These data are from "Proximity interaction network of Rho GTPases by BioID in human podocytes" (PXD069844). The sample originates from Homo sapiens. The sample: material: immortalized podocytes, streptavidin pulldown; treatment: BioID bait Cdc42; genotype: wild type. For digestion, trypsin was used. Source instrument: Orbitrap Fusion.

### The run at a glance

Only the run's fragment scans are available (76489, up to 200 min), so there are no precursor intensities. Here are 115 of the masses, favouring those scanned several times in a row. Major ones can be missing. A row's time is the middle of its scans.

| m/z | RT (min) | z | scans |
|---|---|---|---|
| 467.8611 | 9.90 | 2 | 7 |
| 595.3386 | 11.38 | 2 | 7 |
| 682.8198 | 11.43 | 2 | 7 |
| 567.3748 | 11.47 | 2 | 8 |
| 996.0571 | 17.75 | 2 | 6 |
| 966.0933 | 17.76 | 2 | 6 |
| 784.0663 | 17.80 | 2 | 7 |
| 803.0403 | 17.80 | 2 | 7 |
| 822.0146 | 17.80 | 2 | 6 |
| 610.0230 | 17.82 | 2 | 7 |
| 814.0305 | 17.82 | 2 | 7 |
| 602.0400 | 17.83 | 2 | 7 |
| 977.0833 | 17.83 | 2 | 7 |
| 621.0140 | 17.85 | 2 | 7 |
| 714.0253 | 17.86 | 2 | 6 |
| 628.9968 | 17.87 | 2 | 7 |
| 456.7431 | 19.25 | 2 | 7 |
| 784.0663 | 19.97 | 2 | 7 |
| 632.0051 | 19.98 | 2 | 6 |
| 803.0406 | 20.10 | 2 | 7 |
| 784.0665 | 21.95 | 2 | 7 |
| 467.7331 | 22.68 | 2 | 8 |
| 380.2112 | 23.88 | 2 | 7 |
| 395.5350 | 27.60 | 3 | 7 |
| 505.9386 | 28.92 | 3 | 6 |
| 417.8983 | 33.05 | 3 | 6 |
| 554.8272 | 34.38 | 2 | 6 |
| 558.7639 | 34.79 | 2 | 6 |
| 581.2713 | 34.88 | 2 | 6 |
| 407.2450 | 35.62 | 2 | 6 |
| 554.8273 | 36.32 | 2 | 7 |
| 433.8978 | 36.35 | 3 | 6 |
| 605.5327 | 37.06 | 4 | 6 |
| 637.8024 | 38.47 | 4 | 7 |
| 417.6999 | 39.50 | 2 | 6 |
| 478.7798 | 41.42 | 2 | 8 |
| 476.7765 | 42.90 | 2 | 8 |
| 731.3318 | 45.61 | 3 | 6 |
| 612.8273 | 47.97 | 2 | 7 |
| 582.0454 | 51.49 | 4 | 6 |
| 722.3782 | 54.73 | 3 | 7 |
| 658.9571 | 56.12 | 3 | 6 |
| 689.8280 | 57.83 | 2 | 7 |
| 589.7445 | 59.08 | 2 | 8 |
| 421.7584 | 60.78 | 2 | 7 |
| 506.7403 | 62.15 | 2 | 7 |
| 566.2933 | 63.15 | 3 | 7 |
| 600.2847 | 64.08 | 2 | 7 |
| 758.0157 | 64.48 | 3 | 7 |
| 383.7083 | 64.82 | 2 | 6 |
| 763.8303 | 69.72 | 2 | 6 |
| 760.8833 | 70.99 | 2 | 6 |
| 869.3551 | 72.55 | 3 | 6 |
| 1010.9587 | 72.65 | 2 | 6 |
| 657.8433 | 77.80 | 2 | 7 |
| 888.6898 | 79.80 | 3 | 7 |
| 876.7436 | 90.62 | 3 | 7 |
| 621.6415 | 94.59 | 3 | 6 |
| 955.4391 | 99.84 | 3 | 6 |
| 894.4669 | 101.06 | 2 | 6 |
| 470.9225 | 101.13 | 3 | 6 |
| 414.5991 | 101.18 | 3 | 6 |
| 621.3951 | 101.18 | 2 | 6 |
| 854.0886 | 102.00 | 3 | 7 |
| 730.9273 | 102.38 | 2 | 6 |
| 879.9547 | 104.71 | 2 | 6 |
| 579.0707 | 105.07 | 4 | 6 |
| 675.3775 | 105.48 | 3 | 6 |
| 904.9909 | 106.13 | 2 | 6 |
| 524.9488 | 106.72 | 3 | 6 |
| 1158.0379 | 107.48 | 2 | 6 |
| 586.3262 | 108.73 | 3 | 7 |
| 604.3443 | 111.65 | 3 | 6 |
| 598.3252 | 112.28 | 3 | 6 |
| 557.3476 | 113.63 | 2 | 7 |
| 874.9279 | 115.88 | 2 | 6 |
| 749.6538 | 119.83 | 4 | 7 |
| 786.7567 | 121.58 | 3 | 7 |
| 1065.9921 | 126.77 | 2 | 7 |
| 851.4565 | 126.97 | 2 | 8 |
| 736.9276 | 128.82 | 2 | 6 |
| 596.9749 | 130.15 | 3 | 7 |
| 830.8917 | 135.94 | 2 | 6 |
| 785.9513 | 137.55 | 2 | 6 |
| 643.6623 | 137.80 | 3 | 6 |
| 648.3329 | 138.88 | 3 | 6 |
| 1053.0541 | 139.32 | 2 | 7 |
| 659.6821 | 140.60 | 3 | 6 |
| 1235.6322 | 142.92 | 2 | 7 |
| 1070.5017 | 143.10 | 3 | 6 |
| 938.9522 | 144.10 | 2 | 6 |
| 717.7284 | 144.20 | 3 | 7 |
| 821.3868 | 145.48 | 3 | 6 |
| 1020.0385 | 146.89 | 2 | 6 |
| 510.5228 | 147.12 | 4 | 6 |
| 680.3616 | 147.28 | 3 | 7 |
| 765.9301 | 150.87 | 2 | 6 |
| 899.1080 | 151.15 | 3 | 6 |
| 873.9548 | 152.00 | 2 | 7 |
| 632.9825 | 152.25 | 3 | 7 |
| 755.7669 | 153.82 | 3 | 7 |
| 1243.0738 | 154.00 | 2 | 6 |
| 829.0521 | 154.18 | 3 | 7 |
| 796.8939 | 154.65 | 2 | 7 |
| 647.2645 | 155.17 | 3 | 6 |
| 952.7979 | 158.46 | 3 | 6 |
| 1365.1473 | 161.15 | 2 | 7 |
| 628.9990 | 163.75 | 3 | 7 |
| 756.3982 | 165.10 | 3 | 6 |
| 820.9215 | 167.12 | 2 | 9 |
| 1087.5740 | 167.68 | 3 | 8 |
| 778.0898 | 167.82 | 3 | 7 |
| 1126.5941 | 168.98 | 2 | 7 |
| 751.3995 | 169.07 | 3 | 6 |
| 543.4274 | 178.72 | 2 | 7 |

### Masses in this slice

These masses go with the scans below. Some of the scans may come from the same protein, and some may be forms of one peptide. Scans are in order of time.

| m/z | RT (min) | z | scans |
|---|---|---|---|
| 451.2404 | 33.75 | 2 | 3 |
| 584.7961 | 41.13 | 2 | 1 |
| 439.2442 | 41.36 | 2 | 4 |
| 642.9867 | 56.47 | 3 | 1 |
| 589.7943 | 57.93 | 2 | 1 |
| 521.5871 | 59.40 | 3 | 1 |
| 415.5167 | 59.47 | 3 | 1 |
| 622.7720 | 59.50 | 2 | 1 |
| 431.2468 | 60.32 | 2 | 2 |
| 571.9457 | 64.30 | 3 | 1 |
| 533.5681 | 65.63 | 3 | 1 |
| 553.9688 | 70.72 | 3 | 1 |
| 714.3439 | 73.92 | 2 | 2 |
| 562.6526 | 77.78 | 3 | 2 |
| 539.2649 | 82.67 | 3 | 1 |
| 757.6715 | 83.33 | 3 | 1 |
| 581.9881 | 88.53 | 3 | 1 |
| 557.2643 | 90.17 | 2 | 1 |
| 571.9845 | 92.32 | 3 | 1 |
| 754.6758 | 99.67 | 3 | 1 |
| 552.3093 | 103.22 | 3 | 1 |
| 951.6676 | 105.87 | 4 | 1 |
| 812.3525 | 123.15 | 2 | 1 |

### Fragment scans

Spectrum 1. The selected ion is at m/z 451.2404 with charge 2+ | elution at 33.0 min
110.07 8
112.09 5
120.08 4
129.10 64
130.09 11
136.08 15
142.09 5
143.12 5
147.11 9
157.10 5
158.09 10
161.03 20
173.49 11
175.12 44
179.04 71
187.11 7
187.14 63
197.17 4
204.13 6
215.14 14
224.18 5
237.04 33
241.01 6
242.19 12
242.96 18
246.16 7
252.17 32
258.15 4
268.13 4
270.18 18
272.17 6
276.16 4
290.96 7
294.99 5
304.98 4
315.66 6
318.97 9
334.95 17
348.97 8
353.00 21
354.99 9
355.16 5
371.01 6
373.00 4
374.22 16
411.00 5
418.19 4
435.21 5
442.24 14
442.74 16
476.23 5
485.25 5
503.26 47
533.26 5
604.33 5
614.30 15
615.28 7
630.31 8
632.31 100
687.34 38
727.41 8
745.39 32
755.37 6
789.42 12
Fragment ions:
* 175.12 = y_1 +R
* 246.16 = y_2 +A
* 374.22 = y_3 +Q
* 503.26 = y_4 +E
* 632.31 = y_5 +E
* 745.39 = y_6 +L
* 157.10 = b_1 +[+27.9949]-K
* 270.18 = b_2 +L
* 158.09 = y_1-17
* 485.25 = y_4-18
* 614.30 = y_5-18
* 615.28 = y_5-17
* 252.17 = b_2-18
* 129.10 = a_1
* 242.19 = a_2
* 442.24 = precursor-18(2+)
* 112.09 = Imm-R-17
ID: [+27.9949]-KLEEQAR (80%) / K[+27.9949]LEEQAR (10%)
From: Src substrate cortactin (CTTN, Q14247)

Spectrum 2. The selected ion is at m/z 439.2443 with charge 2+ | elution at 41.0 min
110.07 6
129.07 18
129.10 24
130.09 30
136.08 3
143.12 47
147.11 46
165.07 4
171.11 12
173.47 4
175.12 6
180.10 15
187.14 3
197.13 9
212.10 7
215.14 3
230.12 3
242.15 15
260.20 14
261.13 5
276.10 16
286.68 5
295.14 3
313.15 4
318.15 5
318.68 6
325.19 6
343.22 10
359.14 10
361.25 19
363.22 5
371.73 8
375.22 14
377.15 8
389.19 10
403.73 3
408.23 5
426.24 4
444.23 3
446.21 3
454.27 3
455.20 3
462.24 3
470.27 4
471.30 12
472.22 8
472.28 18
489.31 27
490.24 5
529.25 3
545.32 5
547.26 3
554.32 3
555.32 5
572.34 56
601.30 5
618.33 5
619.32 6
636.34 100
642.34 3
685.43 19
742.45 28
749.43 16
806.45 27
Fragment ions:
* 147.11 = y_1 +K
* 260.20 = y_2 +L
* 361.25 = y_3 +T
* 489.31 = y_4 +Q
* 749.43 = y_6 +M[+15.9949]L
* 375.22 = y_6(2+)
* 276.10 = b_2 +QM[+15.9949]
* 389.19 = b_3 +L
* 129.10 = y_1-18
* 130.09 = y_1-17
* 471.30 = y_4-18
* 472.28 = y_4-17
* 685.43 = y_6-64
* 343.22 = y_6-64(2+)
* 212.10 = b_2-64
* 325.19 = b_3-64
* 490.24 = M[+15.9949]LQT internal
ID: QM[+15.9949]LQTLK (99%)
From: FSD1-like protein (FSD1L, Q9BXM9)

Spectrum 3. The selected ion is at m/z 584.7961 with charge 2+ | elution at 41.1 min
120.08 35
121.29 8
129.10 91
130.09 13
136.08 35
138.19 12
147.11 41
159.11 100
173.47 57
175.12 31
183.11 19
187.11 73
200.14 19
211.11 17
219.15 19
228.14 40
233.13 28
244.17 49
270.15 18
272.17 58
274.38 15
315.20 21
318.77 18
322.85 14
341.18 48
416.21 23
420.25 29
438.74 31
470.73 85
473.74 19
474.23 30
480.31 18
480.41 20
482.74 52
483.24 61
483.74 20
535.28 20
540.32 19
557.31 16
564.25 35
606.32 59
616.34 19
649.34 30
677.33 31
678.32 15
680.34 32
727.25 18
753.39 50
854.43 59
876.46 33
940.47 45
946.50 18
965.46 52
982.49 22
Fragment ions:
* 147.11 = y_1 +K
* 420.25 = y_3 +K[+58.0055]S
* 535.28 = y_4 +D
* 606.32 = y_5 +A
* 753.39 = y_6 +F
* 854.43 = y_7 +T
* 982.49 = y_8 +Q
* 187.11 = b_2 +SV
* 416.21 = b_4 +QT
* 129.10 = y_1-18
* 130.09 = y_1-17
* 965.46 = y_8-17
* 482.74 = y_8-18(2+)
* 483.24 = y_8-17(2+)
* 159.11 = a_2
* 120.08 = Imm-F
ID: SVQTFADK[+58.0055]SK (75%)
From: F-actin-capping protein subunit beta (CAPZB, P47756), if the peptide is right

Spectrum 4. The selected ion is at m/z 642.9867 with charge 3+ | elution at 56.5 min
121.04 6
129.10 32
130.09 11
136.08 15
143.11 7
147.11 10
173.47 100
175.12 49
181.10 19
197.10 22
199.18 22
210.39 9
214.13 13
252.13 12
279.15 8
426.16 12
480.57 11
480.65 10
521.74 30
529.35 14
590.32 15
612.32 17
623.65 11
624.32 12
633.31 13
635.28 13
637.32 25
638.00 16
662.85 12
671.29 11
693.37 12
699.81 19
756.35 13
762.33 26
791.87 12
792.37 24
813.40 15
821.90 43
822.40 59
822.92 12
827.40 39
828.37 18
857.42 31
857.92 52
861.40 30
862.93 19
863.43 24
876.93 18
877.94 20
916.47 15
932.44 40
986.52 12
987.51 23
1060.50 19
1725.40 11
Fragment ions:
* 175.12 = y_1 +R
* 529.35 = y_5
* 916.47 = y_8 +EEE
* 821.90 = y_15(2+)
* 857.42 = y_16(2+) +A
* 214.13 = b_2 +GR
* 671.29 = b_7
* 635.28 = b_12(2+)
* 699.81 = b_13(2+) +E
* 756.35 = b_14(2+) +L
* 791.87 = b_15(2+) +A
* 827.40 = b_16(2+) +A
* 876.93 = b_17(2+) +V
* 813.40 = y_15-17(2+)
* 197.10 = b_2-17
* 637.32 = precursor-17(3+)
* 822.40 = y_15(2+) isotope
* 857.92 = y_16(2+) isotope
ID: GRAPC[+58.0055]AGPSREEELAAVR (99%)
From: Multiple myeloma tumor-associated protein 2 (MMTAG2, Q9BU76)
Probable co-eluting peptide: LLQAVENGDAEK, charge 2, m/z 643.83; its peaks: y_1 147.11, y_7 762.33, y_8 861.40, y_9 932.44, y_10 1060.50

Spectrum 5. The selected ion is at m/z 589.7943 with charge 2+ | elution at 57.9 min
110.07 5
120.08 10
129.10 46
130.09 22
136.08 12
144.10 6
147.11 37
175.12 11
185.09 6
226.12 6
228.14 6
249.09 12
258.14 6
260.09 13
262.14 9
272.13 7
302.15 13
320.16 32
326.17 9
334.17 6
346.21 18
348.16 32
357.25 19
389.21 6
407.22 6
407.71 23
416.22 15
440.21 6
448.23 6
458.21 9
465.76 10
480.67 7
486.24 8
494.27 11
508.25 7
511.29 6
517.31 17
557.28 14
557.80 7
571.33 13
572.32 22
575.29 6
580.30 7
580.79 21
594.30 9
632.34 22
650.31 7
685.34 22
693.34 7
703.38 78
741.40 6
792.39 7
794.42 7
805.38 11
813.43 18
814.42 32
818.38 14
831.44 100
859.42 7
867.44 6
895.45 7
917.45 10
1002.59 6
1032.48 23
Fragment ions:
* 147.11 = y_1 +K
* 262.14 = y_2 +D
* 517.31 = y_4 +RV
* 632.34 = y_5 +D
* 703.38 = y_6 +A
* 831.44 = y_7 +Q
* 416.22 = y_7(2+)
* 465.76 = y_8(2+) +V
* 494.27 = y_9(2+) +G
* 249.09 = b_2 +[+27.9949]-YG
* 348.16 = b_3 +V
* 818.38 = b_7
* 917.45 = b_8 +V
* 1032.48 = b_9 +D
* 129.10 = y_1-18
* 130.09 = y_1-17
* 813.43 = y_7-18
* 814.42 = y_7-17
* 407.22 = y_7-18(2+)
* 407.71 = y_7-17(2+)
* 458.21 = b_4-18
* 320.16 = a_3
* 580.79 = precursor-18(2+)
* 228.14 = VQ internal
* 136.08 = Imm-Y
ID: [+27.9949]-YGVQADRVDK (90%)
From: Src substrate cortactin (CTTN, Q14247)

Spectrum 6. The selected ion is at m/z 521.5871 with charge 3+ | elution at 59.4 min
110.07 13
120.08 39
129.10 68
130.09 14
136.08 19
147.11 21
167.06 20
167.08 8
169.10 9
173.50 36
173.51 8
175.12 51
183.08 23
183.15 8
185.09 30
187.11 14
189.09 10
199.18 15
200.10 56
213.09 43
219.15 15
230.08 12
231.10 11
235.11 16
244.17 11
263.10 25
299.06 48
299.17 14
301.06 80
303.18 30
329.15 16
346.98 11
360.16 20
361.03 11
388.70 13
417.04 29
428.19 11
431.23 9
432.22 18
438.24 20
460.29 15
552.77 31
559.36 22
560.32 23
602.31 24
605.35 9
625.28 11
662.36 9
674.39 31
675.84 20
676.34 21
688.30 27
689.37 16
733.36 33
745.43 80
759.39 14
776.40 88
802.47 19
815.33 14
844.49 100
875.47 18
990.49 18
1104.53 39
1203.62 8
Fragment ions:
* 175.12 = y_1 +R
* 303.18 = y_2 +Q
* 432.22 = y_3 +E
* 560.32 = y_4 +K
* 689.37 = y_5 +E
* 776.40 = y_6 +S
* 388.70 = y_6(2+)
* 875.47 = y_7 +V
* 438.24 = y_7(2+)
* 990.49 = y_8 +D
* 1104.53 = y_9 +N
* 552.77 = y_9(2+)
* 1203.62 = y_10 +V
* 602.31 = y_10(2+)
* 675.84 = y_11(2+) +F
* 733.36 = y_12(2+) +D
* 213.09 = b_2 +PD
* 360.16 = b_3 +F
* 688.30 = b_6 +VND
* 185.09 = a_2
* 329.15 = VND internal
* 120.08 = Imm-F
* 676.34 = y_11(2+) isotope
ID: PDFVNDVSEKEQR (99%)
From: Src substrate cortactin (CTTN, Q14247)

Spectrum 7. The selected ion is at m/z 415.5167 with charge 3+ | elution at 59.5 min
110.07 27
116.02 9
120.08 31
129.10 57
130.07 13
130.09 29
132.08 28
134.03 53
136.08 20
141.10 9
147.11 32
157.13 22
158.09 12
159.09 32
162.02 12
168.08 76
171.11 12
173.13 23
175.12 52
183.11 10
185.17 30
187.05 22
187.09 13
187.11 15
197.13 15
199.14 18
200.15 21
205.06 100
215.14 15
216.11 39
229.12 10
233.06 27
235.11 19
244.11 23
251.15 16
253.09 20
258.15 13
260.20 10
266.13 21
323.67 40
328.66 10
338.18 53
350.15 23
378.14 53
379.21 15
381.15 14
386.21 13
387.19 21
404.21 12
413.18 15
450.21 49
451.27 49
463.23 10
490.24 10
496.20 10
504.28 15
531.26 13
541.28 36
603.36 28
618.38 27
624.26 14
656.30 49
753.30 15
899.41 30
Fragment ions:
* 147.11 = y_1 +K
* 404.21 = y_3 +QE
* 541.28 = y_4 +H
* 656.30 = y_5 +D
* 328.66 = y_5(2+)
* 899.41 = y_7 +GW
* 450.21 = y_7(2+)
* 233.06 = b_2 +C[+58.0055]A
* 129.10 = y_1-18
* 130.09 = y_1-17
* 258.15 = y_2-18
* 386.21 = y_3-18
* 387.19 = y_3-17
* 413.18 = y_6-17(2+)
* 134.03 = a_1
* 205.06 = a_2
* 381.15 = DHQ internal
* 496.20 = GWDH internal
* 110.07 = Imm-H
* 159.09 = Imm-W
ID: C[+58.0055]ALGWDHQEK (99%)
From: Src substrate cortactin (CTTN, Q14247)

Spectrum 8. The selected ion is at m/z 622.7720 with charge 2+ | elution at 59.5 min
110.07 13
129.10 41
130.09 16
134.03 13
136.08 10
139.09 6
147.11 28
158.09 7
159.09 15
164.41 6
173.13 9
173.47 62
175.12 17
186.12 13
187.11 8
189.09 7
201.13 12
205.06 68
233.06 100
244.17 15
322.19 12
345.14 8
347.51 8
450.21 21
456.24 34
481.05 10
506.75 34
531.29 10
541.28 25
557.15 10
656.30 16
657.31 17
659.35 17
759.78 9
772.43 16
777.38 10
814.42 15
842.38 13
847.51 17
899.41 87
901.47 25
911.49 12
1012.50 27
The same neutral mass as scan 7, in a different charge state and at about the same time. The peaks in common include scan 7's b_2, y_1, y_4, y_5, y_7 and y_7(2+).
Fragment ions:
* 147.11 = y_1 +K
* 541.28 = y_4 +HQE
* 656.30 = y_5 +D
* 842.38 = y_6 +W
* 899.41 = y_7 +G
* 450.21 = y_7(2+)
* 1012.50 = y_8 +L
* 506.75 = y_8(2+)
* 233.06 = b_2 +C[+58.0055]A
* 129.10 = y_1-18
* 130.09 = y_1-17
* 134.03 = a_1
* 205.06 = a_2
* 110.07 = Imm-H
* 159.09 = Imm-W
ID: C[+58.0055]ALGWDHQEK (99%)
From: Src substrate cortactin (CTTN, Q14247)

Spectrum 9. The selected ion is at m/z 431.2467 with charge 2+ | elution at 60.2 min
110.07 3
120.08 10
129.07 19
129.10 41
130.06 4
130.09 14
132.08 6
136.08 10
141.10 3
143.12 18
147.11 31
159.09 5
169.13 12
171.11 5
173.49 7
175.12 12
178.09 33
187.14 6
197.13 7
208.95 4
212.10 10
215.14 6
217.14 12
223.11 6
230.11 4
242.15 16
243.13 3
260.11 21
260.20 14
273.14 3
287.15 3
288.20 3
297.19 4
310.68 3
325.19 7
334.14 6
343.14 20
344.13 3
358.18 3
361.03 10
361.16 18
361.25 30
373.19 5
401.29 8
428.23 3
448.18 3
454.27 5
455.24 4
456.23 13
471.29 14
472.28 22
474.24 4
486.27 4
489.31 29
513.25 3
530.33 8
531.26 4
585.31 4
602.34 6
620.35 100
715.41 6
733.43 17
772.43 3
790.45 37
Relative to scan 2, the neutral mass is about 16.00 Da lighter. Recurring here: scan 2's y_1, y_2, y_3 and y_4. Moved by the same mass: that scan's b_2 to 260.11, b_3 to 373.19, y_6 to 733.43.
Fragment ions:
* 147.11 = y_1 +K
* 260.20 = y_2 +L
* 361.25 = y_3 +T
* 489.31 = y_4 +Q
* 733.43 = y_6 +ML
* 260.11 = b_2 +QM
* 373.19 = b_3 +L
* 129.10 = y_1-18
* 130.09 = y_1-17
* 471.29 = y_4-18
* 472.28 = y_4-17
* 474.24 = MLQT internal
ID: QMLQTLK (99%)
From: FSD1-like protein (FSD1L, Q9BXM9)

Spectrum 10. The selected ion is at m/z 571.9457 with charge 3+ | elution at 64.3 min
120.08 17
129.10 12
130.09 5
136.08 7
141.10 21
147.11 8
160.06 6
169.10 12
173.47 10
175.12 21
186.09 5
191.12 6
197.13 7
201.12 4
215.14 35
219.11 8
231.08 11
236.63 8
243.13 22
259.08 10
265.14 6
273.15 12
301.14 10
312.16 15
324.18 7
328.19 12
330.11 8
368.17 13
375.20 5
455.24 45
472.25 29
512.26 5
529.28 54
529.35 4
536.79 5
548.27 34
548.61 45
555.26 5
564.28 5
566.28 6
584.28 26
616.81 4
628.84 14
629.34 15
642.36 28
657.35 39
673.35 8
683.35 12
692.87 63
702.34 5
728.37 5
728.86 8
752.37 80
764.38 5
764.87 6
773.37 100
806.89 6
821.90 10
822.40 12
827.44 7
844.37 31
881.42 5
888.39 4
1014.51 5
Relative to scan 4, this peptide measures about 213.12 Da lighter. Recurring here: scan 4's y_1, y_5 and y_15(2+).
Fragment ions:
* 175.12 = y_1 +R
* 529.35 = y_5
* 536.79 = y_9(2+)
* 628.84 = y_11(2+) +PS
* 657.35 = y_12(2+) +G
* 692.87 = y_13(2+) +A
* 773.37 = y_14(2+) +C[+58.0055]
* 821.90 = y_15(2+) +P
* 548.27 = y_15(3+)
* 169.10 = b_2 +AP
* 330.11 = b_3 +C[+58.0055]
* 764.38 = y_14-18(2+)
* 764.87 = y_14-17(2+)
* 141.10 = a_2
* 566.28 = precursor-17(3+)
* 548.61 = y_15(3+) isotope
* 629.34 = y_11(2+) isotope
* 822.40 = y_15(2+) isotope
ID: APC[+58.0055]AGPSREEELAAVR (99%)
From: Multiple myeloma tumor-associated protein 2 (MMTAG2, Q9BU76)

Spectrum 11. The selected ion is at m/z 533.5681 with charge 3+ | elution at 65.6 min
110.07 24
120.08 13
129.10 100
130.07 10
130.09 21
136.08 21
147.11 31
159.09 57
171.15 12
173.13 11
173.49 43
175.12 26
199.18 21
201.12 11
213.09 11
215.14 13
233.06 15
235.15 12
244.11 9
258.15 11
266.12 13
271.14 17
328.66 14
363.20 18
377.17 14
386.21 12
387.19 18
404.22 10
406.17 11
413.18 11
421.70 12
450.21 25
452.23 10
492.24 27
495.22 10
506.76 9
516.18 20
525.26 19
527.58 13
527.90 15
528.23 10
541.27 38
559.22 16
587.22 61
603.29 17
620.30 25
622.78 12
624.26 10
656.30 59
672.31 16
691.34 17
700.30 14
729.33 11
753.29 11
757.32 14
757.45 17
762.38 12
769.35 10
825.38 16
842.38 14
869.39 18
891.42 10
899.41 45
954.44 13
Relative to scan 8, this peptide measures about 354.15 Da heavier. Recurring here: that scan's y_1, y_4, y_5, y_6, y_7 and y_7(2+). Moved by the same mass: scan 8's b_2 to 587.22 (b_5 here).
Fragment ions:
* 147.11 = y_1 +K
* 404.22 = y_3 +QE
* 541.27 = y_4 +H
* 271.14 = y_4(2+)
* 656.30 = y_5 +D
* 328.66 = y_5(2+)
* 842.38 = y_6 +W
* 421.70 = y_6(2+)
* 899.41 = y_7 +G
* 450.21 = y_7(2+)
* 622.78 = y_10(2+) +C[+58.0055]AL
* 516.18 = b_4
* 587.22 = b_5 +A
* 700.30 = b_6 +L
* 757.32 = b_7 +G
* 129.10 = y_1-18
* 130.09 = y_1-17
* 258.15 = y_2-18
* 130.07 = y_2-17(2+)
* 386.21 = y_3-18
* 387.19 = y_3-17
* 413.18 = y_6-17(2+)
* 559.22 = a_5
* 527.58 = precursor-18(3+)
* 527.90 = precursor-17(3+)
* 233.06 = C[+58.0055]A internal
* 244.11 = GW internal
* 266.12 = HQ internal
* 110.07 = Imm-H
* 159.09 = Imm-W
ID: [-17.0265]-QDKC[+58.0055]ALGWDHQEK (99%)
From: Src substrate cortactin (CTTN, Q14247)

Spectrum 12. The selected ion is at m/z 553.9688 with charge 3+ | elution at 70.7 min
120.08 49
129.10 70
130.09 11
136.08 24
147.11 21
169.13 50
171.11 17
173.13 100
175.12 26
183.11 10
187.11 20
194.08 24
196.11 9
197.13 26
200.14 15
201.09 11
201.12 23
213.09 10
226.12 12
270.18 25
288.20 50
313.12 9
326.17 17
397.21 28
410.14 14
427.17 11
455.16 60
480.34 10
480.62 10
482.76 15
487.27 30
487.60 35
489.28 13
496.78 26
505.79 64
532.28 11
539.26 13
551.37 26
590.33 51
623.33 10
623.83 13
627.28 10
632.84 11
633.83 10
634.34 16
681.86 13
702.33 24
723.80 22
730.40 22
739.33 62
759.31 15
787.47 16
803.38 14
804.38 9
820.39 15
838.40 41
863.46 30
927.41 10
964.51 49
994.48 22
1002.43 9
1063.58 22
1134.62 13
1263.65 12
Fragment ions:
* 175.12 = y_1 +R
* 288.20 = y_2 +I
* 489.28 = y_4 +SN
* 590.33 = y_5 +T
* 863.46 = y_7 +SK[+58.0055]
* 964.51 = y_8 +T
* 482.76 = y_8(2+)
* 1063.58 = y_9 +V
* 532.28 = y_9(2+)
* 1134.62 = y_10 +A
* 1263.65 = y_11 +E
* 681.86 = y_12(2+) +V
* 730.40 = y_13(2+) +P
* 487.27 = y_13(3+)
* 201.12 = b_2 +TV
* 623.33 = y_11-18(2+)
* 183.11 = b_2-18
* 173.13 = a_2
* 270.18 = a_3
* 326.17 = PVE internal
* 397.21 = PVEA internal
* 487.60 = y_13(3+) isotope
* 623.83 = y_11-18(2+) isotope
ID: TVPVEAVTSK[+58.0055]TSNIR (75%)
From: Src substrate cortactin (CTTN, Q14247), if the peptide is right

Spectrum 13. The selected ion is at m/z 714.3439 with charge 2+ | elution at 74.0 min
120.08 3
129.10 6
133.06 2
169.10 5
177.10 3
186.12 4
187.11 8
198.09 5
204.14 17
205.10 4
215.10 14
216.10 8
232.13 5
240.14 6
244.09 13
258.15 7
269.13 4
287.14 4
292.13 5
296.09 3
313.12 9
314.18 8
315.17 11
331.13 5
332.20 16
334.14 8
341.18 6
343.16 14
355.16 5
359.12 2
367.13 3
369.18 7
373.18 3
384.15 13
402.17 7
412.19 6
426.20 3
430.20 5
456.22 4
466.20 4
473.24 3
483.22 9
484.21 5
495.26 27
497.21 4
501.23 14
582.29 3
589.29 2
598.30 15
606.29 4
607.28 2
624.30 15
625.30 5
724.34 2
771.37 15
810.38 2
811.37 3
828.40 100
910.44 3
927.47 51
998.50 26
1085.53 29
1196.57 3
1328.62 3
Fragment ions:
* 204.14 = y_2 +GK
* 332.20 = y_3 +Q
* 495.26 = y_4 +Y
* 624.30 = y_5 +E
* 771.37 = y_6 +F
* 828.40 = y_7 +G
* 927.47 = y_8 +V
* 998.50 = y_9 +A
* 1085.53 = y_10 +S
* 1328.62 = y_12 +DQ
* 215.10 = b_2 +VD
* 343.16 = b_3 +Q
* 430.20 = b_4 +S
* 501.23 = b_5 +A
* 129.10 = y_1-18
* 186.12 = y_2-18
* 314.18 = y_3-18
* 606.29 = y_5-18
* 607.28 = y_5-17
* 810.38 = y_7-18
* 811.37 = y_7-17
* 910.44 = y_8-17
* 1196.57 = y_11-17
* 598.30 = y_11-18(2+)
* 412.19 = b_4-18
* 483.22 = b_5-18
* 582.29 = b_6-18
* 187.11 = a_2
* 315.17 = a_3
* 473.24 = a_5
* 177.10 = GF-28 internal
* 198.09 = QS-18 internal
* 205.10 = GF internal
* 216.10 = QS internal
* 240.14 = SAV-18 internal
* 244.09 = DQ internal
* 258.15 = SAV internal
* 269.13 = QSA-18 internal
* 287.14 = QSA internal
* 292.13 = YQ internal
* 313.12 = DQS-18 internal
* 331.13 = DQS internal
* 334.14 = GFE internal
* 402.17 = DQSA internal
* 497.21 = GFEY internal
* 120.08 = Imm-F
ID: VDQSAVGFEYQGK (99%)
From: Src substrate cortactin (CTTN, Q14247)

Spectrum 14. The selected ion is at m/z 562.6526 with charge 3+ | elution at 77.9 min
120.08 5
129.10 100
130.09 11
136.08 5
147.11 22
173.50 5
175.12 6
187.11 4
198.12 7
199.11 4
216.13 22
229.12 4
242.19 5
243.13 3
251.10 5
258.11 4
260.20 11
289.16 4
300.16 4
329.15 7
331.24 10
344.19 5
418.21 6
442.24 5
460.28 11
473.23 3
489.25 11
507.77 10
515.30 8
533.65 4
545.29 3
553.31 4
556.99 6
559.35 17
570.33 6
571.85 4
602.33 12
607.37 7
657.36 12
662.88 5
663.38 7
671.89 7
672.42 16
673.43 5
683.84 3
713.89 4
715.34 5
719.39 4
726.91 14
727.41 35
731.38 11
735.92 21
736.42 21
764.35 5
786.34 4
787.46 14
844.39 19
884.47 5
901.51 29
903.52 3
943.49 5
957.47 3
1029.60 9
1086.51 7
Fragment ions:
* 147.11 = y_1 +K
* 260.20 = y_2 +L
* 331.24 = y_3 +A
* 460.28 = y_4 +E
* 559.35 = y_5 +V
* 787.46 = y_7 +DL
* 901.51 = y_8 +N
* 1029.60 = y_9 +K
* 515.30 = y_9(2+)
* 571.85 = y_10(2+) +L
* 607.37 = y_11(2+) +A
* 671.89 = y_12(2+) +E
* 735.92 = y_13(2+) +Q
* 533.65 = y_14(3+) +K
* 216.13 = b_2 +SK
* 344.19 = b_3 +Q
* 473.23 = b_4 +E
* 657.36 = b_6 +AL
* 507.77 = b_9(2+) +KND
* 713.89 = b_13(2+)
* 129.10 = y_1-18
* 130.09 = y_1-17
* 242.19 = y_2-18
* 884.47 = y_8-17
* 662.88 = y_12-18(2+)
* 663.38 = y_12-17(2+)
* 726.91 = y_13-18(2+)
* 727.41 = y_13-17(2+)
* 198.12 = b_2-18
* 199.11 = b_2-17
* 556.99 = precursor-17(3+)
* 229.12 = DL internal
* 258.11 = QE internal
* 300.16 = VEA internal
* 329.15 = QEA internal
* 736.42 = y_13(2+) isotope
ID: SKQEALKNDLVEALK (99%)
From: F-actin-capping protein subunit beta (CAPZB, P47756)

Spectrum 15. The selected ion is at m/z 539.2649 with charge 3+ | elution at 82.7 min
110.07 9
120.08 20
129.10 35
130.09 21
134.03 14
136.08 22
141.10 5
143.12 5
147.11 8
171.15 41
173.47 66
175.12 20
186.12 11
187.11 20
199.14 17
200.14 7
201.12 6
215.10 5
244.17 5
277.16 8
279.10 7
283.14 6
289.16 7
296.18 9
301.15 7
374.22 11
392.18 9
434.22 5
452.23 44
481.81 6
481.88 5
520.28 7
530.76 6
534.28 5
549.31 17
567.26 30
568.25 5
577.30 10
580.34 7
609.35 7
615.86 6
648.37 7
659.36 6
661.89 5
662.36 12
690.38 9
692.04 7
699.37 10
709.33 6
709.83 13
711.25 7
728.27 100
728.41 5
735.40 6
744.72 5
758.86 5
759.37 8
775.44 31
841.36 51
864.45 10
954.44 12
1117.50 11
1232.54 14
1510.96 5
Fragment ions:
* 175.12 = y_1 +R
* 289.16 = y_2 +N
* 452.23 = y_3 +Y
* 567.26 = y_4 +D
* 728.27 = y_5 +C[+58.0055]
* 841.36 = y_6 +L
* 954.44 = y_7 +L
* 1117.50 = y_8 +Y
* 1232.54 = y_9 +D
* 709.33 = y_11(2+) +GK
* 758.86 = y_12(2+) +V
* 199.14 = b_2 +VV
* 662.36 = b_6
* 775.44 = b_7 +L
* 171.15 = a_2
* 186.12 = GK internal
* 277.16 = YL internal
* 279.10 = DY internal
* 301.15 = GKD internal
* 392.18 = DYL internal
* 136.08 = Imm-Y
ID: VVGKDYLLC[+58.0055]DYNR (99%)
From: F-actin-capping protein subunit beta (CAPZB, P47756)

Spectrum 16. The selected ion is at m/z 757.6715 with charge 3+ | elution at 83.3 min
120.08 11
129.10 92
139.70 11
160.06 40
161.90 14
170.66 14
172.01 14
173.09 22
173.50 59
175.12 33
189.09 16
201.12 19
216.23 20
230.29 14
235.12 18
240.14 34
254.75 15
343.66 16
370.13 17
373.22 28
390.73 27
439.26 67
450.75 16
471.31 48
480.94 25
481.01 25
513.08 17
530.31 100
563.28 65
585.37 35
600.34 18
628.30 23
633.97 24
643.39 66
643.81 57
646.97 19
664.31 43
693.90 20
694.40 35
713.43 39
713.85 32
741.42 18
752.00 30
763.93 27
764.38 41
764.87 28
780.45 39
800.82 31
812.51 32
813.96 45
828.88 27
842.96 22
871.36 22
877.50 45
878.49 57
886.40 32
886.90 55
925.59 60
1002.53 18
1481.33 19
Fragment ions:
* 175.12 = y_1 +R
* 530.31 = y_5
* 643.39 = y_6 +I
* 780.45 = y_7 +H
* 390.73 = y_7(2+)
* 877.50 = y_8 +P
* 439.26 = y_8(2+)
* 563.28 = y_10(2+) +C[+58.0055]S
* 664.31 = y_12(2+) +SD
* 713.85 = y_13(2+) +V
* 764.38 = y_14(2+) +T
* 828.88 = y_15(2+) +E
* 886.40 = y_16(2+) +D
* 871.36 = b_15(2+)
* 752.00 = precursor-17(3+)
* 886.90 = y_16(2+) isotope
ID: [-17.0265]-QMEKDETVSDC[+58.0055]SPHIANIGR (99%)
From: F-actin-capping protein subunit beta (CAPZB, P47756)

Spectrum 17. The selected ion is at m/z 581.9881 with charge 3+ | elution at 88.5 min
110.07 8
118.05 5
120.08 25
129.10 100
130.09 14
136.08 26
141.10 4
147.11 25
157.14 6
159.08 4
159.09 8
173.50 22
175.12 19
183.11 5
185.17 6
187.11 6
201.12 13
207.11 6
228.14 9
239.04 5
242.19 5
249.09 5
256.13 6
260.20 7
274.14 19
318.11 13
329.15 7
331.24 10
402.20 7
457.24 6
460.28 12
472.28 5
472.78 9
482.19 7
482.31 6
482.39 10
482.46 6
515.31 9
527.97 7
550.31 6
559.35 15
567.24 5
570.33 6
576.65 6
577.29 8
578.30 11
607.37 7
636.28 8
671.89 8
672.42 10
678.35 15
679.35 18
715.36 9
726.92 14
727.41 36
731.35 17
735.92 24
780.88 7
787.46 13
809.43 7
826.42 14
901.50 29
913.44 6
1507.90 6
Against scan 14, the neutral mass is about 58.01 Da heavier. Shared peaks include that scan's y_4, y_5, y_7, y_8, y_9(2+), y_11(2+), y_12(2+) and y_13(2+). Shifted by that mass: that scan's b_2 to 274.14, b_3 to 402.20, b_6 to 715.36.
Fragment ions:
* 147.11 = y_1 +K
* 260.20 = y_2 +L
* 331.24 = y_3 +A
* 460.28 = y_4 +E
* 559.35 = y_5 +V
* 672.42 = y_6 +L
* 787.46 = y_7 +D
* 901.50 = y_8 +N
* 515.31 = y_9(2+) +K
* 607.37 = y_11(2+) +AL
* 671.89 = y_12(2+) +E
* 735.92 = y_13(2+) +Q
* 274.14 = b_2 +SK[+58.0055]
* 402.20 = b_3 +Q
* 715.36 = b_6 +EAL
* 129.10 = y_1-18
* 130.09 = y_1-17
* 242.19 = y_2-18
* 726.92 = y_13-18(2+)
* 727.41 = y_13-17(2+)
* 256.13 = b_2-18
* 329.15 = QEA internal
ID: SK[+58.0055]QEALKNDLVEALK (75%)
From: F-actin-capping protein subunit beta (CAPZB, P47756), if the peptide is right

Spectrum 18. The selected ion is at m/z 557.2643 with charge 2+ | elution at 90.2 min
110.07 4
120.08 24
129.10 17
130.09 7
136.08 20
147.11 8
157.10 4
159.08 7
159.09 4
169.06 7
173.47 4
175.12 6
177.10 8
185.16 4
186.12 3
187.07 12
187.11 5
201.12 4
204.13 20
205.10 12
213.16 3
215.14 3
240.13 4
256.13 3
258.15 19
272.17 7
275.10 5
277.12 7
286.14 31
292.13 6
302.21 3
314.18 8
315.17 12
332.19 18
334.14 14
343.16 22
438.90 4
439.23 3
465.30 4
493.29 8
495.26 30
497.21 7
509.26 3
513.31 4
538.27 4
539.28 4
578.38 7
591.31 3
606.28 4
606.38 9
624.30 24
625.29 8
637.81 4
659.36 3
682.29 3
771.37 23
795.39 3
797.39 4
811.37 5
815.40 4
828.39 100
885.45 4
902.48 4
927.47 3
Relative to scan 13, the neutral mass is about 314.16 Da lighter. The peaks in common include that scan's y_2, y_3, y_4, y_5, y_6, y_7 and y_8. Shifted by that mass: scan 13's b_5 to 187.07 (b_2 here).
Fragment ions:
* 147.11 = y_1 +K
* 204.13 = y_2 +G
* 332.19 = y_3 +Q
* 495.26 = y_4 +Y
* 624.30 = y_5 +E
* 771.37 = y_6 +F
* 828.39 = y_7 +G
* 927.47 = y_8 +V
* 187.07 = b_2 +[+27.9949]-SA
* 286.14 = b_3 +V
* 343.16 = b_4 +G
* 129.10 = y_1-18
* 130.09 = y_1-17
* 186.12 = y_2-18
* 187.11 = y_2-17
* 314.18 = y_3-18
* 315.17 = y_3-17
* 606.28 = y_5-18
* 811.37 = y_7-17
* 169.06 = b_2-18
* 159.08 = a_2
* 258.15 = a_3
* 157.10 = VG internal
* 177.10 = GF-28 internal
* 205.10 = GF internal
* 277.12 = FE internal
* 292.13 = YQ internal
* 334.14 = GFE internal
* 497.21 = GFEY internal
* 120.08 = Imm-F
* 136.08 = Imm-Y
ID: [+27.9949]-SAVGFEYQGK (85%)
From: Src substrate cortactin (CTTN, Q14247)

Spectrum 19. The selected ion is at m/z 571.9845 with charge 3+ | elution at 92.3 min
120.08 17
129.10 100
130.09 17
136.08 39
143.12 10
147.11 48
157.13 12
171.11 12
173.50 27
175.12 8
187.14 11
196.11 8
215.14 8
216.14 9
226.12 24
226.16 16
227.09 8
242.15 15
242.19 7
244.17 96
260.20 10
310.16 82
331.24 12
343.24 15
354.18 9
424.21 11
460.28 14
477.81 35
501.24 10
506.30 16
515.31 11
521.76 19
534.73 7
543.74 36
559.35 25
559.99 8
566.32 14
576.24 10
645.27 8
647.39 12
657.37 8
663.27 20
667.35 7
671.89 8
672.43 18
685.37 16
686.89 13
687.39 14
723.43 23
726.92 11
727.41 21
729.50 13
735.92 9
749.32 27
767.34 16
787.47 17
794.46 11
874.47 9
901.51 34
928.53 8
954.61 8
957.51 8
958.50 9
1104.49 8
Compared with scan 14, the neutral mass is about 28.00 Da heavier. Shared peaks include that scan's y_3, y_4, y_5, y_7, y_8, y_9(2+), y_12(2+) and y_13(2+). Moved by the same mass: scan 14's b_4 to 501.24, b_6 to 685.37.
Fragment ions:
* 147.11 = y_1 +K
* 260.20 = y_2 +L
* 331.24 = y_3 +A
* 460.28 = y_4 +E
* 559.35 = y_5 +V
* 672.43 = y_6 +L
* 787.47 = y_7 +D
* 901.51 = y_8 +N
* 515.31 = y_9(2+) +K
* 671.89 = y_12(2+) +EAL
* 735.92 = y_13(2+) +Q
* 501.24 = b_4
* 685.37 = b_6 +AL
* 129.10 = y_1-18
* 130.09 = y_1-17
* 242.19 = y_2-18
* 506.30 = y_9-18(2+)
* 726.92 = y_13-18(2+)
* 727.41 = y_13-17(2+)
* 226.12 = b_2-18
* 354.18 = b_3-18
* 667.35 = b_6-18
* 216.14 = a_2
* 657.37 = a_6
* 566.32 = precursor-17(3+)
ID: [+27.9949]-SKQEALKNDLVEALK (80%) / S[+27.9949]KQEALKNDLVEALK (10%)
From: F-actin-capping protein subunit beta (CAPZB, P47756)

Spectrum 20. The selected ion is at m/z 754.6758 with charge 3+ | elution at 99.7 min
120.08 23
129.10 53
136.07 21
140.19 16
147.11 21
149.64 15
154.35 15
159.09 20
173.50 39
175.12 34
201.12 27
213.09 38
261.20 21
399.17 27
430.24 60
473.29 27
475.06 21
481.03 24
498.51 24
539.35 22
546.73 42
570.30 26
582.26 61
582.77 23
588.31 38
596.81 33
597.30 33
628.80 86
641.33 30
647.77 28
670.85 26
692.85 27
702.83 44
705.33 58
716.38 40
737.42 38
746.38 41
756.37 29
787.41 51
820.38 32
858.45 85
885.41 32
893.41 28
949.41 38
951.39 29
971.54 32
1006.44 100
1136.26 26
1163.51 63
Fragment ions:
* 175.12 = y_1 +R
* 430.24 = y_4 +PSA
* 705.33 = y_7 +GAM[+15.9949]
* 820.38 = y_8 +D
* 949.41 = y_9 +E
* 628.80 = y_12(2+) +PPL
* 213.09 = b_2 +[+27.9949]-SP
* 399.17 = b_3 +W
* 1006.44 = b_8
* 641.33 = y_7-64
* 756.37 = y_8-64
* 885.41 = y_9-64
* 136.07 = Imm-Y
* 159.09 = Imm-W
ID: [+27.9949]-SPWSNKYDPPLEDGAM[+15.9949]PSAR (30%) / S[+27.9949]PWSNKYDPPLEDGAM[+15.9949]PSAR (10%)
From: F-actin-capping protein subunit beta (CAPZB, P47756), if the peptide is right

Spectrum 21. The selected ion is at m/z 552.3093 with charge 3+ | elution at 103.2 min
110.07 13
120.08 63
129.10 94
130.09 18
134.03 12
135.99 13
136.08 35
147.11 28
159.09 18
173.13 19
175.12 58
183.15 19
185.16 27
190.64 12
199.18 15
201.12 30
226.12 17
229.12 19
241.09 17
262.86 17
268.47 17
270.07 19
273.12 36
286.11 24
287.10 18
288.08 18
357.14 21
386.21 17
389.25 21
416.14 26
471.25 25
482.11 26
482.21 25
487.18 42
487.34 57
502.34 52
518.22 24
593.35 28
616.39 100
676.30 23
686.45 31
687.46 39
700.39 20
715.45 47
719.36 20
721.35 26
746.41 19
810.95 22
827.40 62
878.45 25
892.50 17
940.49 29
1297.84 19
Fragment ions:
* 175.12 = y_1 +R
* 487.34 = y_4 +ALK
* 616.39 = y_5 +E
* 715.45 = y_6 +V
* 593.35 = y_10(2+)
* 286.11 = b_2 +[+27.9949]-QE
* 357.14 = b_3 +A
* 827.40 = b_7
* 940.49 = b_8 +L
ID: [+27.9949]-QEALKNDLVEALKR (90%)
From: F-actin-capping protein subunit beta (CAPZB, P47756)

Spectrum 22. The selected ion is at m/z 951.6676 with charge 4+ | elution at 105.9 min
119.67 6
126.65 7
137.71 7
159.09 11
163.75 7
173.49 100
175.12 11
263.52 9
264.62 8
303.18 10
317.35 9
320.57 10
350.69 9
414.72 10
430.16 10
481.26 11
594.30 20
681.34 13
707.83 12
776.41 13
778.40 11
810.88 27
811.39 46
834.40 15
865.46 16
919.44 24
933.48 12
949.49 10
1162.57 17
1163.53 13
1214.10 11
Fragment ions:
* 175.12 = y_1 +R
* 303.18 = y_2 +Q
* 834.40 = y_6
* 810.88 = y_13(2+)
* 594.30 = b_7
* 681.34 = b_8 +S
* 865.46 = b_10 +IA
* 776.41 = b_9-18
* 430.16 = AQDD internal
* 159.09 = Imm-W
* 811.39 = y_13(2+) isotope
ID: ASAGHAVSIAQDDAGADDWETDPDFVNDVSEK[+58.0055]EQR (35%)
From: Src substrate cortactin (CTTN, Q14247), if the peptide is right

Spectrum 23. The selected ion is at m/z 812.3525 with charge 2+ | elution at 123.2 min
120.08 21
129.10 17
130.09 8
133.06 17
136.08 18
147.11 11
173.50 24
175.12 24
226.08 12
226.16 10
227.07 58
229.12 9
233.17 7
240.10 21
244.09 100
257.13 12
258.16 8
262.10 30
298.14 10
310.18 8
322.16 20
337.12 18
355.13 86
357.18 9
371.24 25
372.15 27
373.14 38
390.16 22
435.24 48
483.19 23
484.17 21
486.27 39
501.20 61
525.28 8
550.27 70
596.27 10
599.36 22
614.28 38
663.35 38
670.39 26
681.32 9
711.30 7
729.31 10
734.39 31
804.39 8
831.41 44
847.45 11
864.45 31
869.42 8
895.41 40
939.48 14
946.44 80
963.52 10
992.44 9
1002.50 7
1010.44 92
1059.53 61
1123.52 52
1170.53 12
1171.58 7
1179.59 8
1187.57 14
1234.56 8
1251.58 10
Fragment ions:
* 175.12 = y_1 +R
* 322.16 = y_2 +M[+15.9949]
* 435.24 = y_3 +L
* 550.27 = y_4 +D
* 663.35 = y_5 +L
* 734.39 = y_6 +A
* 895.41 = y_7 +C[+58.0055]
* 1010.44 = y_8 +D
* 1123.52 = y_9 +L
* 1251.58 = y_10 +Q
* 373.14 = b_3 +[+42.0106]-SDQ
* 501.20 = b_4 +Q
* 614.28 = b_5 +L
* 729.31 = b_6 +D
* 258.16 = y_2-64
* 371.24 = y_3-64
* 486.27 = y_4-64
* 599.36 = y_5-64
* 670.39 = y_6-64
* 831.41 = y_7-64
* 946.44 = y_8-64
* 1059.53 = y_9-64
* 1234.56 = y_10-17
* 681.32 = y_11-18(2+)
* 227.07 = b_2-18
* 355.13 = b_3-18
* 483.19 = b_4-18
* 484.17 = b_4-17
* 596.27 = b_5-18
* 711.30 = b_6-18
* 229.12 = LD internal
* 244.09 = DQ internal
* 257.13 = QQ internal
* 357.18 = QLD internal
* 372.15 = DQQ internal
ID: [+42.0106]-SDQQLDC[+58.0055]ALDLM[+15.9949]R (99%)
From: F-actin-capping protein subunit beta (CAPZB, P47756)

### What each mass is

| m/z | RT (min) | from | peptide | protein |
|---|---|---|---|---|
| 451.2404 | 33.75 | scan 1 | [+27.9949]-KLEEQAR (site uncertain) | CTTN |
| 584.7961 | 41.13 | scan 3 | SVQTFADK[+58.0055]SK (uncertain) | CAPZB, if the peptide is right |
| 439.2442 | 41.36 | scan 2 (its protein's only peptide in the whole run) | QM[+15.9949]LQTLK | FSD1L (rests on one peptide) |
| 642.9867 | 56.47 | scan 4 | GRAPC[+58.0055]AGPSREEELAAVR | MMTAG2 |
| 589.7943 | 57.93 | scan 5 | [+27.9949]-YGVQADRVDK | CTTN |
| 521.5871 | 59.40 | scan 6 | PDFVNDVSEKEQR | CTTN |
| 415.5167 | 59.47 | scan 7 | C[+58.0055]ALGWDHQEK | CTTN |
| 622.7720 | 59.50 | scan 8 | C[+58.0055]ALGWDHQEK | CTTN |
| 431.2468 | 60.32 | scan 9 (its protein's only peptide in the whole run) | QMLQTLK | FSD1L (rests on one peptide) |
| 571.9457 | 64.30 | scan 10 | APC[+58.0055]AGPSREEELAAVR | MMTAG2 |
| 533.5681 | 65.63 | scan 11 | [-17.0265]-QDKC[+58.0055]ALGWDHQEK | CTTN |
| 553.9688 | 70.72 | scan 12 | TVPVEAVTSK[+58.0055]TSNIR (uncertain) | CTTN, if the peptide is right |
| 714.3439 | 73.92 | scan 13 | VDQSAVGFEYQGK | CTTN |
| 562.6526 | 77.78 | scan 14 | SKQEALKNDLVEALK | CAPZB |
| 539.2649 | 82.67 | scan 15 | VVGKDYLLC[+58.0055]DYNR | CAPZB |
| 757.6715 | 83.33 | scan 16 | [-17.0265]-QMEKDETVSDC[+58.0055]SPHIANIGR | CAPZB |
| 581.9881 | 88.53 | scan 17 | SK[+58.0055]QEALKNDLVEALK (uncertain) | CAPZB, if the peptide is right |
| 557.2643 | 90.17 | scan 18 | [+27.9949]-SAVGFEYQGK | CTTN |
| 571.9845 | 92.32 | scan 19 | [+27.9949]-SKQEALKNDLVEALK (site uncertain) | CAPZB |
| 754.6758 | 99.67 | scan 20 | [+27.9949]-SPWSNKYDPPLEDGAM[+15.9949]PSAR (only a guess) | CAPZB, if the peptide is right |
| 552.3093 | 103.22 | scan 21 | [+27.9949]-QEALKNDLVEALKR | CAPZB |
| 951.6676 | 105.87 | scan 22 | ASAGHAVSIAQDDAGADDWETDPDFVNDVSEK[+58.0055]EQR (only a guess) | CTTN, if the peptide is right |
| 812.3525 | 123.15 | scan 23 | [+42.0106]-SDQQLDC[+58.0055]ALDLM[+15.9949]R | CAPZB |

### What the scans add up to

- Scans 1, 5, 6, 7, 8, 11, 13 and 18: 7 peptides of Src substrate cortactin (CTTN, Q14247). These scans cover residues 26-38, 132-144, 162-171, 243-255 and 390-396 of its 550 residues. Scans 12 and 22 may belong here too.
- Scans 4 and 10: 2 peptides of Multiple myeloma tumor-associated protein 2 (MMTAG2, Q9BU76). These scans cover residues 54-71 of its 263 residues.
- Scans 14, 15, 16, 19, 21 and 23: 5 peptides of F-actin-capping protein subunit beta (CAPZB, P47756). These scans cover residues 2-14, 54-66, 196-215 and 253-268 of its 272 residues. Scans 3, 17 and 20 may belong here too.